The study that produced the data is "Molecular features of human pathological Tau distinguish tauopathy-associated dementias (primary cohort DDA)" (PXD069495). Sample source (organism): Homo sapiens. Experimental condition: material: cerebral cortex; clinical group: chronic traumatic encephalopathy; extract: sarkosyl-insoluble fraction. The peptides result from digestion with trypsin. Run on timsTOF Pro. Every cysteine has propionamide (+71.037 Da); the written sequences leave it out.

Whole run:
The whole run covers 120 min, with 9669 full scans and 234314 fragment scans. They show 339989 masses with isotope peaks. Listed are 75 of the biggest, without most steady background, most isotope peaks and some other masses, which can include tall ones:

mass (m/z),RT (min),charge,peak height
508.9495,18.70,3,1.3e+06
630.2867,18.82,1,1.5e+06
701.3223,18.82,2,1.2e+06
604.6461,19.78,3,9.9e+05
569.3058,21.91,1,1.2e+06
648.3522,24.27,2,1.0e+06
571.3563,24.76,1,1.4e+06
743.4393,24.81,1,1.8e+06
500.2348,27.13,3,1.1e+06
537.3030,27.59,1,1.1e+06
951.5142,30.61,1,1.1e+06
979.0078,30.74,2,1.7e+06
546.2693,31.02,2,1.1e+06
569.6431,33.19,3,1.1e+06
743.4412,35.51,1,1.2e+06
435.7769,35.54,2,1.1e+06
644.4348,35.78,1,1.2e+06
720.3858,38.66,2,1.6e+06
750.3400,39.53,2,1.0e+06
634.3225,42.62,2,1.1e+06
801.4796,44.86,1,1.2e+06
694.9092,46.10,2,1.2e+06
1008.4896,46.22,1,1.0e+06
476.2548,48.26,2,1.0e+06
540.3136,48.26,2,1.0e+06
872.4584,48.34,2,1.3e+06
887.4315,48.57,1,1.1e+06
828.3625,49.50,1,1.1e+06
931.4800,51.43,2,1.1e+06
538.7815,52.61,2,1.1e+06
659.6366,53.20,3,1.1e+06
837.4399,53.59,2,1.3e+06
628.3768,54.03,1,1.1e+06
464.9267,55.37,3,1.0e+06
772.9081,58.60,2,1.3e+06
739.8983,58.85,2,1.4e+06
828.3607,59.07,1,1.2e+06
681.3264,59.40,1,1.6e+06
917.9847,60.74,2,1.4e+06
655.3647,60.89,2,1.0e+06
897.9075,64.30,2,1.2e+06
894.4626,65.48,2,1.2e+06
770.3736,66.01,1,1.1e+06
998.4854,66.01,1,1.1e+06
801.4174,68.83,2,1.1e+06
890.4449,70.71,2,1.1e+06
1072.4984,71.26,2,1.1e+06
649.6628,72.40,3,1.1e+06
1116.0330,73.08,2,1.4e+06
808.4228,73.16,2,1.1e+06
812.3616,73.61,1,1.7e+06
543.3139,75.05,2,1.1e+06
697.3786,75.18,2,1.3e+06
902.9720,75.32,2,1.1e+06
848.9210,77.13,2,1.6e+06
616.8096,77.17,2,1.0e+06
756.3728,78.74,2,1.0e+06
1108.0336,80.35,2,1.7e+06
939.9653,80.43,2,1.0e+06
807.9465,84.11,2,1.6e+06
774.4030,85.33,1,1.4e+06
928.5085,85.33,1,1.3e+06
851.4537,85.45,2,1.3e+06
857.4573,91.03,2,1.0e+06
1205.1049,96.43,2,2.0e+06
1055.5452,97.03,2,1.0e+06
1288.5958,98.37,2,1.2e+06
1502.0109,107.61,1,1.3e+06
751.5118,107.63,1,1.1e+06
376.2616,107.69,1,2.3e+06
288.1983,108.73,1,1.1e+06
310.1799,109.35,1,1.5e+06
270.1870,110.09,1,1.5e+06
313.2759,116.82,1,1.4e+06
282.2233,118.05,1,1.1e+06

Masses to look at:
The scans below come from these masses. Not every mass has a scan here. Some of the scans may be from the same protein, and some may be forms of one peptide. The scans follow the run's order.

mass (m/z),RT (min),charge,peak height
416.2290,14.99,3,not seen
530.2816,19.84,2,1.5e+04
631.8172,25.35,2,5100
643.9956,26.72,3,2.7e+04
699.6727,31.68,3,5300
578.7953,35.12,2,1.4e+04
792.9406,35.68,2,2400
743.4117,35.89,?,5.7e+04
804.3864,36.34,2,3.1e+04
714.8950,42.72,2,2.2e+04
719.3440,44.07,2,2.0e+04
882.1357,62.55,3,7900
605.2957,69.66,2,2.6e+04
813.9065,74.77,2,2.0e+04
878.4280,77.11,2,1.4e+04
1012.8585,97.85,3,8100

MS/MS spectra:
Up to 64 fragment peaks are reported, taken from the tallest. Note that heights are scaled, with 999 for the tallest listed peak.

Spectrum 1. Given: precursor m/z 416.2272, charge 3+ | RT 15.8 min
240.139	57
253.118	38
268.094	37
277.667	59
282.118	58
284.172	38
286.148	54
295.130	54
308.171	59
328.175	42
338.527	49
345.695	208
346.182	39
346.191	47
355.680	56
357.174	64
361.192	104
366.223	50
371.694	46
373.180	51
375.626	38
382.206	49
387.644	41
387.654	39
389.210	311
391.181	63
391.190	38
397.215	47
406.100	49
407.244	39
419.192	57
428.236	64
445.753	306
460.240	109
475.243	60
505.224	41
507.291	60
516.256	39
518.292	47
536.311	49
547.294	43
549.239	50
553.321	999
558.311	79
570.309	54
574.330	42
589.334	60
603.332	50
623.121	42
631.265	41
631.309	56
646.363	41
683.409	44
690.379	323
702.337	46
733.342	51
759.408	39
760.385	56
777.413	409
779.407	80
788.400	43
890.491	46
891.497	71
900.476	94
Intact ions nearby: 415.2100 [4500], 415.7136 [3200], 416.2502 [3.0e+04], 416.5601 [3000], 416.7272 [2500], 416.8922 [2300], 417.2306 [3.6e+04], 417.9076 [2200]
Rank 1: NEILSHHLQR (probable, 90%)
Source protein: Isoform 6 of Pleckstrin homology domain-containing family A member 5 (PLEKHA5, Q9HAU0-6) (or a close relative)
Interpreted peaks:
- y4+, 553.321
- y6+, 777.413
- y5+, 690.379
- y6++, 389.210
- y7++, 445.753
- y5++, 345.695
- y9-NH3++, 558.311
- b3+, 357.174
- LSHH internal, 475.243
- y6-NH3+, 760.385
- y2-NH3+, 286.148
- y7+, 890.491
- y6-H2O+, 759.408

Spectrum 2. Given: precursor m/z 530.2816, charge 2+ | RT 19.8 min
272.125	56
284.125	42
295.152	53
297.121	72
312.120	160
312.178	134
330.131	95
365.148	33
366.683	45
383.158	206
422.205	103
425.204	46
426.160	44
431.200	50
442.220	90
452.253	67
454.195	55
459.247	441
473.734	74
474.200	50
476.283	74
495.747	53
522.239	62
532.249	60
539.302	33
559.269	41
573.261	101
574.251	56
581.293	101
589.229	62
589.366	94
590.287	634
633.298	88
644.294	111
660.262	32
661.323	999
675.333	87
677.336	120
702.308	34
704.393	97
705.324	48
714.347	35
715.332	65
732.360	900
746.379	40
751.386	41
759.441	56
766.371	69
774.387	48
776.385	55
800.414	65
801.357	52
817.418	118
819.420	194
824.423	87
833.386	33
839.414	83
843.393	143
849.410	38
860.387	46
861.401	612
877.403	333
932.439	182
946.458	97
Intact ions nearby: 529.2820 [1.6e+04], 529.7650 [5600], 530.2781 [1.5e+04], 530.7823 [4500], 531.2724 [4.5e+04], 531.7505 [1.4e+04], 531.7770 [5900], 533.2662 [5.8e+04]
Rank 1: not identified
Part of the spectrum fits: EAEAAMFHR (2+), giving y2+ 312.178, b3+ 330.131, y3+ 459.247, y4+ 590.287, y5+ 661.323, y6+ 732.360, y7+ 861.401, y8+ 932.439

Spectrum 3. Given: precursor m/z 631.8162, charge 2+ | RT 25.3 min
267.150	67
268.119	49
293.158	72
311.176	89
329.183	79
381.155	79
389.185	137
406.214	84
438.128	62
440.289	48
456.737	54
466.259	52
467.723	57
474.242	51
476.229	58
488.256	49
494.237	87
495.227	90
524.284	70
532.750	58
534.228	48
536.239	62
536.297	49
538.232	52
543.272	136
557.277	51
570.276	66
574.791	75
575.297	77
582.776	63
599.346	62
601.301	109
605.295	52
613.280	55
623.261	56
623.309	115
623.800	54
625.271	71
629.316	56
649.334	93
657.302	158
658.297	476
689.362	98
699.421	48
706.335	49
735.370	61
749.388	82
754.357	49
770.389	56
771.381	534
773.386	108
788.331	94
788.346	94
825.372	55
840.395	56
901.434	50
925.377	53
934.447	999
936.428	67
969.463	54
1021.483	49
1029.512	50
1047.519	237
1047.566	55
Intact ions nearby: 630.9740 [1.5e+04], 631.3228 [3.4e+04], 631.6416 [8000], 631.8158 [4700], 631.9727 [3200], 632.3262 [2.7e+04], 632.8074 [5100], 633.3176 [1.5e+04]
Rank 1: NTIYLDHQMK (confident, 99%)
Source protein: Isoform 6 of Pleckstrin homology domain-containing family A member 5 (PLEKHA5, Q9HAU0-6)
Interpreted peaks:
- y7+, 934.447
- y6+, 771.381
- y5+, 658.297
- y8+, 1047.519
- y3-NH3+, 389.185
- y4+, 543.272
- parent-NH3++, 623.309
- b3-H2O+, 311.176
- LDHQ internal, 494.237
- y3+, 406.214
- b3+, 329.183
- y9++ 13C, 575.297
- y9++, 574.791
- y7++, 467.723
- b7-NH3+, 840.395
- b4-H2O+, 474.242
- y8-H2O+, 1029.512
- y6-NH3+, 754.357

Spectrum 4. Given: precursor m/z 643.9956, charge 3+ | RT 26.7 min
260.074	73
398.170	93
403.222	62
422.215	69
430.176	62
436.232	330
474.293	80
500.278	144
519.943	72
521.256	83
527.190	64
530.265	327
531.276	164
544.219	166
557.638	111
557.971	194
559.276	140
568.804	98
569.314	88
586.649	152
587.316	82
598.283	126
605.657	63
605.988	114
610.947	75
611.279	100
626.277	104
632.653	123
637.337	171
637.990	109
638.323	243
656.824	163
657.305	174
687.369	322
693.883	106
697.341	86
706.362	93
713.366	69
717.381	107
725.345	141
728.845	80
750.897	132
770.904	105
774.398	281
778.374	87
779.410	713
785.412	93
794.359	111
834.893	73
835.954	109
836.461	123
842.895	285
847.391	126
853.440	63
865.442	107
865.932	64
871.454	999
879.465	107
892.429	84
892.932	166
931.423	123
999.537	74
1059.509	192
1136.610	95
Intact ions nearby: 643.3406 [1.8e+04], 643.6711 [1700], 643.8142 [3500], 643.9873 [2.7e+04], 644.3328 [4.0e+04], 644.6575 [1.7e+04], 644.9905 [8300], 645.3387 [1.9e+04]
Rank 1: unassigned

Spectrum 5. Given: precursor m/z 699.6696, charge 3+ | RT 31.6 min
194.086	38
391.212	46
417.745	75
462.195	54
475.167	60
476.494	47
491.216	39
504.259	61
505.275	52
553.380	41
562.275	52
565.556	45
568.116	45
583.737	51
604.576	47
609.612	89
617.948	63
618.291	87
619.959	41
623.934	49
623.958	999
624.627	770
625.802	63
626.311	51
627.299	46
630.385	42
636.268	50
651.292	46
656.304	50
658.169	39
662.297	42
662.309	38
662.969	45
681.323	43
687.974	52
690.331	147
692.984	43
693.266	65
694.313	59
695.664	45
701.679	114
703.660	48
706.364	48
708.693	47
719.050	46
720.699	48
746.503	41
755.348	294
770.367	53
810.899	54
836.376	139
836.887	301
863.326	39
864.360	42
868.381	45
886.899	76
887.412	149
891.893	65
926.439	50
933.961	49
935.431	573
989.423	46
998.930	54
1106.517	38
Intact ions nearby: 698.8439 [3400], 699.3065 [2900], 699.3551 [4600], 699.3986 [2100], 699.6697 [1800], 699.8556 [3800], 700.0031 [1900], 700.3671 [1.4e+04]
Rank 1: LNPTYEEQDCGPPGRPPR (probable, 90%)
Source protein: SH2 domain-containing protein 5 (SH2D5, Q6ZV89)
Interpreted peaks:
- y16++, 935.431
- y12++, 690.331
- y14++, 836.376
- y15++, 886.899
- y11++, 625.802
- y9++, 504.259
- y12-H2O++, 681.323

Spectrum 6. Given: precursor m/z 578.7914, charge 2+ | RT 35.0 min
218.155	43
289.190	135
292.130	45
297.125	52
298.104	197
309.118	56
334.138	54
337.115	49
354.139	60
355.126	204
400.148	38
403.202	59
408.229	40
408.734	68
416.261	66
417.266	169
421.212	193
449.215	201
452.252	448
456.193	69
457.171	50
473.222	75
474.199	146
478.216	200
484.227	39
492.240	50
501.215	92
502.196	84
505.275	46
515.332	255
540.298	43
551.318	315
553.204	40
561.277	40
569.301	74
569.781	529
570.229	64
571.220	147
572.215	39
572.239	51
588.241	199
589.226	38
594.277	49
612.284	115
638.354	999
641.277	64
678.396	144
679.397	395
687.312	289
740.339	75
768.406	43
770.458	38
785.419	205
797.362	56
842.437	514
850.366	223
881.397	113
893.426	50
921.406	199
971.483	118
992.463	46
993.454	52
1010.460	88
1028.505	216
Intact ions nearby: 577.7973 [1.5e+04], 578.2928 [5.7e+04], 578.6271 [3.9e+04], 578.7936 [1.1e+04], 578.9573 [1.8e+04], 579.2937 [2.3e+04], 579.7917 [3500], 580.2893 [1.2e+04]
Rank 1: QGEGFSVYAAK (confident, 99%)
Source protein: Dystrophia myotonica WD repeat-containing protein (DMWD, Q09019)
Interpreted peaks:
- y6+, 638.354
- parent-H2O++, 569.781
- y8+, 842.437
- y4+, 452.252
- y5+, 551.318
- b7-H2O+, 687.312
- b8-H2O+, 850.366
- y10+, 1028.505
- y7+, 785.419
- b4-NH3+, 355.126
- b6-H2O+, 588.241
- b9-H2O+, 921.406
- b3-NH3+, 298.104
- y3+, 289.190
- y9+, 971.483
- b5-H2O+, 501.215
- b10+, 1010.460
- b5-NH3+, 502.196
- b4-H2O+, 354.139
- EGF internal, 334.138
- b3-H2O+, 297.125
- GFS internal, 292.130
- b6-NH3+, 589.226

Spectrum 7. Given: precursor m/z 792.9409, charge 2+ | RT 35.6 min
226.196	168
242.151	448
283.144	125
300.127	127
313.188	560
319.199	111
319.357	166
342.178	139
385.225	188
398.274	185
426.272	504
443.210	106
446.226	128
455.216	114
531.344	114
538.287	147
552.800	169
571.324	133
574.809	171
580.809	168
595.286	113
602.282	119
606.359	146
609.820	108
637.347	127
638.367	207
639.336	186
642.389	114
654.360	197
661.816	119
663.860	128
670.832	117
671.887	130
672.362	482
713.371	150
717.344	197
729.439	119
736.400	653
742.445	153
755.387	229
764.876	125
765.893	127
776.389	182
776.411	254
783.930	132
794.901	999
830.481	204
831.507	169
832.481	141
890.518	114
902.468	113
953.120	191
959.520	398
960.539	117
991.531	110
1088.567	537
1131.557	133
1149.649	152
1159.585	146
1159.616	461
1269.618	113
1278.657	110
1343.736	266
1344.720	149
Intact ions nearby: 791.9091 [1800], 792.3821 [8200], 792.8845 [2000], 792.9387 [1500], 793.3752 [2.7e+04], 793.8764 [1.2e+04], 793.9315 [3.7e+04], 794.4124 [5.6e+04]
Rank 1: IQALAEETAQNLKR (confident, 99%)
Source protein: Exocyst complex component 8 (EXOC8, Q8IYI6)
Interpreted peaks:
- y13++, 736.400
- b3+, 313.188
- y9+, 1088.567
- b4+, 426.272
- y12++, 672.362
- y10+, 1159.616
- b2+, 242.151
- y8+, 959.520
- y12+, 1343.736
- b7+, 755.387
- y7+, 830.481
- a4+, 398.274
- parent-H2O++, 783.930
- y12-NH3++, 663.860
- y6+, 729.439

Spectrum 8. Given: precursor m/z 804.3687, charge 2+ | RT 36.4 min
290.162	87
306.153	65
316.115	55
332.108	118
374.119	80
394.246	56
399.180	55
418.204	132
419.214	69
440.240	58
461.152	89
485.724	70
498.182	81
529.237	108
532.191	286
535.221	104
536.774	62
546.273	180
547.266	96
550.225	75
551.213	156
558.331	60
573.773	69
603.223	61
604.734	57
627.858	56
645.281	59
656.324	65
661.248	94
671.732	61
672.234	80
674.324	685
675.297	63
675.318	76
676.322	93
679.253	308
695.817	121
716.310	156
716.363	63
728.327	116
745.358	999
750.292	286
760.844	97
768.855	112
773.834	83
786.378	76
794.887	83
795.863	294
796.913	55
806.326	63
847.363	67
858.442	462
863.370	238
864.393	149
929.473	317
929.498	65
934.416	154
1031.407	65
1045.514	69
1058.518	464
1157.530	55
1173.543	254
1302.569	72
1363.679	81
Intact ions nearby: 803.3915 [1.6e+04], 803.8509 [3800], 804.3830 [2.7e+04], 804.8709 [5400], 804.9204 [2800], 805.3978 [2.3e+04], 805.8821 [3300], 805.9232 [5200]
Rank 1: AFSEDEALAQQENR (confident, 99%)
Source protein: Rho GTPase-activating protein 39 (ARHGAP39, Q9C0H5)
Interpreted peaks:
- y6+, 745.358
- y5+, 674.324
- y9+, 1058.518
- y7+, 858.442
- y8+, 929.473
- b6+, 679.253
- parent-NH3++, 795.863
- b7+, 750.292
- y10+, 1173.543
- b8+, 863.370
- y4+, 546.273
- b9+, 934.416
- y3+, 418.204
- SED internal, 332.108
- y6-NH3+, 728.327
- y13++, 768.855
- y4-NH3+, 529.237
- b6-H2O+, 661.248
- SEDE internal, 461.152
- EDE internal, 374.119
- b5+, 550.225
- y11+, 1302.569
- y5-H2O+, 656.324
- DEA internal, 316.115

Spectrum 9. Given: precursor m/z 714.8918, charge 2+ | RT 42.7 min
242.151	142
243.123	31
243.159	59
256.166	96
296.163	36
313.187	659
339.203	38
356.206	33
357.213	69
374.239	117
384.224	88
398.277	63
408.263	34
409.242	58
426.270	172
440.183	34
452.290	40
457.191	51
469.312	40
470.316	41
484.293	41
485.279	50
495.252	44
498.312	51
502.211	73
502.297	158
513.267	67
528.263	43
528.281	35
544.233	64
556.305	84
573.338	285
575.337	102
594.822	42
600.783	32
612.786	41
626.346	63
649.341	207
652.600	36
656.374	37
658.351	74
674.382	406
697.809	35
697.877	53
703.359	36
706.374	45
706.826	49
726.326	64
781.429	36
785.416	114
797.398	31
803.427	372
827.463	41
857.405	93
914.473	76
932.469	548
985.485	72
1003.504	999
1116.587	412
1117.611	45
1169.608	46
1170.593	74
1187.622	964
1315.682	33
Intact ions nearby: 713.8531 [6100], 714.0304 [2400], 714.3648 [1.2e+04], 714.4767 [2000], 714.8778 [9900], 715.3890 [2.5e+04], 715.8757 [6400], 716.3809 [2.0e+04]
Compared with scan 7, the neutral mass is about 156.10 Da lighter. The peaks in common include that scan's b2+, b3+ and b4+. Shifted by that mass: that scan's y6+ to 573.338 (y5+ here), y7+ to 674.382 (y6+ here), y8+ to 803.427 (y7+ here), y9+ to 932.469 (y8+ here), y10+ to 1003.504 (y9+ here).
Rank 1: IQALAEETAQNLK (confident, 99%)
Source protein: Exocyst complex component 8 (EXOC8, Q8IYI6)
Interpreted peaks:
- y9+, 1003.504
- y11+, 1187.622
- b3+, 313.187
- y8+, 932.469
- y10+, 1116.587
- y6+, 674.382
- y7+, 803.427
- y5+, 573.338
- y12-H2O++, 649.341
- b4+, 426.270
- y4+, 502.297
- b2+, 242.151
- y3+, 374.239
- y7-H2O+, 785.416
- ALA internal, 256.166
- QALA internal, 384.224
- y5-NH3+, 556.305
- y11-NH3+, 1170.593
- y12++, 658.351
- y9-H2O+, 985.485
- y3-NH3+, 357.213
- a4+, 398.277
- b6+, 626.346
- b4-NH3+, 409.242
- y4-NH3+, 485.279
- y11-H2O+, 1169.608
- parent-NH3++, 706.374
- y6-H2O+, 656.374
- b3-NH3+, 296.163
- b4-H2O+, 408.263
- y12+, 1315.682

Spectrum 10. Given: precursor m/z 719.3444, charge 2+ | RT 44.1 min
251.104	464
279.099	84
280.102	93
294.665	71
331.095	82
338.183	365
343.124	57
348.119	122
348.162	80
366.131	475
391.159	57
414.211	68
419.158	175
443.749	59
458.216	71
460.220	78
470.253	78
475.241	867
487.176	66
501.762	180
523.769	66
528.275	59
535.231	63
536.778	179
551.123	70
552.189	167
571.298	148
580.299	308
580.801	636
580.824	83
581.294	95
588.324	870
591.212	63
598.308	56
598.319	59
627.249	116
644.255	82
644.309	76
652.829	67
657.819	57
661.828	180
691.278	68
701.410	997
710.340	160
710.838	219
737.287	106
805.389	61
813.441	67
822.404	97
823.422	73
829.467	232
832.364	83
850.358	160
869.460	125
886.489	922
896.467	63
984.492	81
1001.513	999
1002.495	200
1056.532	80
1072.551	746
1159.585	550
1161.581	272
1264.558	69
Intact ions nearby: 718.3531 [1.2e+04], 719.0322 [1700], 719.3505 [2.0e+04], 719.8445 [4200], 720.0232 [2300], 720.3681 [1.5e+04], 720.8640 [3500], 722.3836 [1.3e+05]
Rank 1: DYSADGQLLHYR (confident, 99%)
Source protein: Rho GTPase-activating protein 39 (ARHGAP39, Q9C0H5)
Interpreted peaks:
- y8+, 1001.513
- y5+, 701.410
- y7+, 886.489
- y4+, 588.324
- y3+, 475.241
- y9+, 1072.551
- y10+, 1159.585
- b3+, 366.131
- a2+, 251.104
- y2+, 338.183
- y10++, 580.299
- y6+, 829.467
- parent-H2O++ 13C, 710.838
- y11++, 661.828
- y9++, 536.778
- b4-H2O+, 419.158
- b5+, 552.189
- parent-H2O++, 710.340
- b8+, 850.358
- y4-NH3+, 571.298
- y7-NH3+, 869.460
- b3-H2O+, 348.119
- b2+, 279.099
- y8-NH3+, 984.492
- y3-NH3+, 458.216
- LHY internal, 414.211
- y11-H2O++, 652.829
- y7++, 443.749

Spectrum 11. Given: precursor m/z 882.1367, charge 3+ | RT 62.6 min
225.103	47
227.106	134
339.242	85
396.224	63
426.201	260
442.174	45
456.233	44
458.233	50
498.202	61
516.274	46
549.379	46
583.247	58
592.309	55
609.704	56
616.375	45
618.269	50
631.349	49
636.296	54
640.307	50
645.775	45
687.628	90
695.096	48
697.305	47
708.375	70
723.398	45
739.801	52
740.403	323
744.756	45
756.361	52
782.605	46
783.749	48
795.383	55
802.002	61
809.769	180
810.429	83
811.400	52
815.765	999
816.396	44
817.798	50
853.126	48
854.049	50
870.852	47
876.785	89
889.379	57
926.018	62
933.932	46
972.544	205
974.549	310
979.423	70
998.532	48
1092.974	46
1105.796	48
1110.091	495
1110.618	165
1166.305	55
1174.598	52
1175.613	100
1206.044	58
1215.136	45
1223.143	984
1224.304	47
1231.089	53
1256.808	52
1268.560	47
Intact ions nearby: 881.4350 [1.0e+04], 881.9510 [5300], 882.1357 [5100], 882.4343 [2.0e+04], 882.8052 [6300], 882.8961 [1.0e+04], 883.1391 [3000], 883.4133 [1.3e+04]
Rank 1: AQPEPCPGPTGEVPLKPLSSSGGLVR (possible, 60%)
Source protein: SH2 domain-containing protein 5 (SH2D5, Q6ZV89), if the peptide is right
Interpreted peaks:
- y24+++, 815.765
- y24++, 1223.143
- y22++, 1110.091
- y20++, 974.549
- b4+, 426.201
- y10+, 972.544
- y19++, 926.018
- PEPC internal, 498.202
- y23++, 1174.598
- b6+, 697.305
- PLKPL internal, 549.379

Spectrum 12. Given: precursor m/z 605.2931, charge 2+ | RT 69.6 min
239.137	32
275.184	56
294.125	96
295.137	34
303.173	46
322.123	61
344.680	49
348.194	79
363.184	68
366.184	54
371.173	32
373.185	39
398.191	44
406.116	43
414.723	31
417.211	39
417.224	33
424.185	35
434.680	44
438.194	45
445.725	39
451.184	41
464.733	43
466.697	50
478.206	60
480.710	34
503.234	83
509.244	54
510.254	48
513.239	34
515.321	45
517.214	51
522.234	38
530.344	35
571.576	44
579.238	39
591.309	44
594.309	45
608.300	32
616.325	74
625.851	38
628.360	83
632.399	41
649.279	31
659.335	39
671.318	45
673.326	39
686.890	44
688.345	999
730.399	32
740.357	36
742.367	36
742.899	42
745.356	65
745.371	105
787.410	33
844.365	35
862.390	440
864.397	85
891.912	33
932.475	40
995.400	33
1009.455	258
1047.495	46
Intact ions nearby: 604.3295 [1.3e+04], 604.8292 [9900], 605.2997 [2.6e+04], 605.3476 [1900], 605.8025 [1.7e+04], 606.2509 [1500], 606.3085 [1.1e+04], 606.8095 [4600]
Rank 1: SLFCPLDMGR (confident, 98%)
Source protein: SH2 domain-containing protein 5 (SH2D5, Q6ZV89)
Interpreted peaks:
- y6+, 688.345
- y7+, 862.390
- y8+, 1009.455
- FC-CO internal, 294.125
- b3+, 348.194
- y3+, 363.184
- FC internal, 322.123
- y4+, 478.206
- y6++, 344.680
- y6-NH3+, 671.318
- b4+, 522.234
- y7-H2O+, 844.365

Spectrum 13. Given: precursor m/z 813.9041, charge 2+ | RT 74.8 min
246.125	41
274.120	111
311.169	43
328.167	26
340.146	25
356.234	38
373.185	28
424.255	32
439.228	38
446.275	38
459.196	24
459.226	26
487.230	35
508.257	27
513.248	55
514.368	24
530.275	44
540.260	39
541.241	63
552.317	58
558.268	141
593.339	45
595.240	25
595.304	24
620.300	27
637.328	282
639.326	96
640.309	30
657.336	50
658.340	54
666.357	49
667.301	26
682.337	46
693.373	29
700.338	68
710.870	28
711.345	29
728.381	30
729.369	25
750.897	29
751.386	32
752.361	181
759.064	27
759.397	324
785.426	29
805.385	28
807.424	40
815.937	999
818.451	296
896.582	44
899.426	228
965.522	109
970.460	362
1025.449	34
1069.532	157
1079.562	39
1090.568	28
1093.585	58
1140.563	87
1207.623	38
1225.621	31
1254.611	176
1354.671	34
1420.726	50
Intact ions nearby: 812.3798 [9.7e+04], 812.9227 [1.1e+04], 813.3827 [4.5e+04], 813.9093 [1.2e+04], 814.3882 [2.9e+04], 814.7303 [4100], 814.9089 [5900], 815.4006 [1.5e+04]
Rank 1: SWVNAVAFDPYTTR (confident, 99%)
Source protein: Dystrophia myotonica WD repeat-containing protein (DMWD, Q09019)
Interpreted peaks:
- y8+, 970.460
- y5+, 637.328
- y7+, 899.426
- y6+, 752.361
- y11+, 1254.611
- y9+, 1069.532
- b5+, 558.268
- b2+, 274.120
- b6-H2O+, 639.326
- y10+, 1140.563
- b5-NH3+, 541.241
- b6+, 657.336
- a5+, 530.275
- a2+, 246.125
- b5-H2O+, 540.260
- b4+, 487.230
- b6-NH3+, 640.309
- b7+, 728.381
- b7-NH3+, 711.345
- parent-NH3++, 805.385
- b3+, 373.185
- y5-NH3+, 620.300

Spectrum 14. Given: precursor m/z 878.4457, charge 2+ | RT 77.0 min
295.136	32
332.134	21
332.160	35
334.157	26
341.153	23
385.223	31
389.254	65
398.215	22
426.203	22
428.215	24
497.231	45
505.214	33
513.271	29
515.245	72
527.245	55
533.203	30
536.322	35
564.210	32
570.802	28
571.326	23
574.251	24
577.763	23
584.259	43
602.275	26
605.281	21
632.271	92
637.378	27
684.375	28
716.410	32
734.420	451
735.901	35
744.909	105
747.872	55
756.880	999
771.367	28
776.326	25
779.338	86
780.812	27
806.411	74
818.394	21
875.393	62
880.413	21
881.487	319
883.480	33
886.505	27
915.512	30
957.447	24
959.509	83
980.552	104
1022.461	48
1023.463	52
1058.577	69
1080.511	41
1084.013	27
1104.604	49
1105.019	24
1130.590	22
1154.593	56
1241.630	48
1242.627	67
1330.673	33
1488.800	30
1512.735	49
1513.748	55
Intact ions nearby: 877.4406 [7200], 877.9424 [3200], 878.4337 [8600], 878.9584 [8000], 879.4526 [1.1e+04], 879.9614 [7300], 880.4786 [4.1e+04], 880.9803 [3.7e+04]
Rank 1: SGVPSSSCVFPTFTLR (confident, 99%)
Source protein: Rho GTPase-activating protein 39 (ARHGAP39, Q9C0H5)
Interpreted peaks:
- y13++, 756.880
- y6+, 734.420
- y7+, 881.487
- y8+, 980.552
- PSSSCV internal, 632.271
- y14++, 806.411
- b6+, 515.245
- y10+ 13C, 1242.627
- y3+, 389.254
- b9+, 875.393
- y9+, 1154.593
- y13-H2O++, 747.872
- y13+ 13C, 1513.748
- b10+ 13C, 1023.463
- y13+, 1512.735
- b10+, 1022.461
- y10+, 1241.630
- b6-H2O+, 497.231
- b7-H2O+, 584.259
- y4+, 536.322
- y6-H2O+, 716.410
- PSSSC internal, 533.203
- y5+, 637.378
- b7+, 602.275
- b8+, 776.326
- b5+, 428.215

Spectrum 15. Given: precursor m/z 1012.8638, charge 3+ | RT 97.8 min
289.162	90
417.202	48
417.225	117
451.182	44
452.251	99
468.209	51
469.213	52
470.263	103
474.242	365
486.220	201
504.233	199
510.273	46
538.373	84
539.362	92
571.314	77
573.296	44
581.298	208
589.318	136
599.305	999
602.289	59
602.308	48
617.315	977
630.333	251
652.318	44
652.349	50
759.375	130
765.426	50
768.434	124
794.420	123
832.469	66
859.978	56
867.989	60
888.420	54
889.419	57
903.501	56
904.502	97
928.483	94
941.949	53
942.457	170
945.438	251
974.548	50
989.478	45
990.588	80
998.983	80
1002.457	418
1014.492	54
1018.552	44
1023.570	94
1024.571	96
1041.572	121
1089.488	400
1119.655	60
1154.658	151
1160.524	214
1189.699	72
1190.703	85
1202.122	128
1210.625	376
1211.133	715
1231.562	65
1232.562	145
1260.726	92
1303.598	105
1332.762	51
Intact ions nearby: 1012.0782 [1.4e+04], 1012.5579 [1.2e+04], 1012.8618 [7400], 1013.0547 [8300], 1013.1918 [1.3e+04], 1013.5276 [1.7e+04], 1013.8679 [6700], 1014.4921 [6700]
Rank 1: SSLESIPLTLLPAAAAAGAAAASGGEEGVGGAGGR (confident, 99%)
Source protein: Exocyst complex component 8 (EXOC8, Q8IYI6)
Interpreted peaks:
- b6-H2O+, 599.305
- b6+, 617.315
- y29++ 13C, 1211.133
- y12+, 1002.457
- y13+, 1089.488
- y29++, 1210.625
- y6+, 474.242
- y8+, 630.333
- y11+, 945.438
- y14+, 1160.524
- b5-H2O+, 486.220
- b5+, 504.233
- b11+, 1154.658
- a6+, 589.318
- y9+, 759.375
- y29-NH3++, 1202.122
- b10+, 1041.572
- y5+, 417.225
- b10-H2O+ 13C, 1024.571
- b9+, 928.483
- b10-H2O+, 1023.570
- y3+, 289.162
- y15+, 1231.562
- y10+ 13C, 889.419
- y10+, 888.420
- y24++, 941.949
- b4+, 417.202
- y25-H2O++, 989.478

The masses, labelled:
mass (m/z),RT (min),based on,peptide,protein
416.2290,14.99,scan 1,NEILSHHLQR,PLEKHA5 (or a close relative)
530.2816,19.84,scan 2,unknown,-
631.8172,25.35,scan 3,NTIYLDHQMK,PLEKHA5
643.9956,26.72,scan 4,unknown,-
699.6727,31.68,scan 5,LNPTYEEQDCGPPGRPPR,SH2D5
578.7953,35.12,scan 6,QGEGFSVYAAK,DMWD
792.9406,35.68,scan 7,IQALAEETAQNLKR,EXOC8
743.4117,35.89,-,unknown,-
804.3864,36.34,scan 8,AFSEDEALAQQENR,ARHGAP39
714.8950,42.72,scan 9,IQALAEETAQNLK,EXOC8
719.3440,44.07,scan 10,DYSADGQLLHYR,ARHGAP39
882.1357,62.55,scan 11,AQPEPCPGPTGEVPLKPLSSSGGLVR (uncertain),"SH2D5, if the peptide is right"
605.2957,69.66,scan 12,SLFCPLDMGR,SH2D5
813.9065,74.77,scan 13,SWVNAVAFDPYTTR,DMWD
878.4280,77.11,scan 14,SGVPSSSCVFPTFTLR,ARHGAP39
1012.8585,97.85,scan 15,SSLESIPLTLLPAAAAAGAAAASGGEEGVGGAGGR,EXOC8

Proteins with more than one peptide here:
- Scans 1 and 3: 2 peptides of Isoform 6 of Pleckstrin homology domain-containing family A member 5 (PLEKHA5, Q9HAU0-6). These scans cover residues 662-681 of its 1282 residues. 1 of the peptides could also come from a close relative.
- Scans 5 and 12: 2 peptides of SH2 domain-containing protein 5 (SH2D5, Q6ZV89). These scans cover residues 378-405 of its 423 residues. Scan 11 may belong here too.
- Scans 6 and 13: 2 peptides of Dystrophia myotonica WD repeat-containing protein (DMWD, Q09019). These scans cover residues 259-269 and 369-382 of its 674 residues.
- Scans 7, 9 and 15: 3 peptides of Exocyst complex component 8 (EXOC8, Q8IYI6). These scans cover residues 48-61 and 96-130 of its 725 residues.
- Scans 8, 10 and 14: 3 peptides of Rho GTPase-activating protein 39 (ARHGAP39, Q9C0H5). These scans cover residues 188-199, 602-615 and 671-686 of its 1083 residues.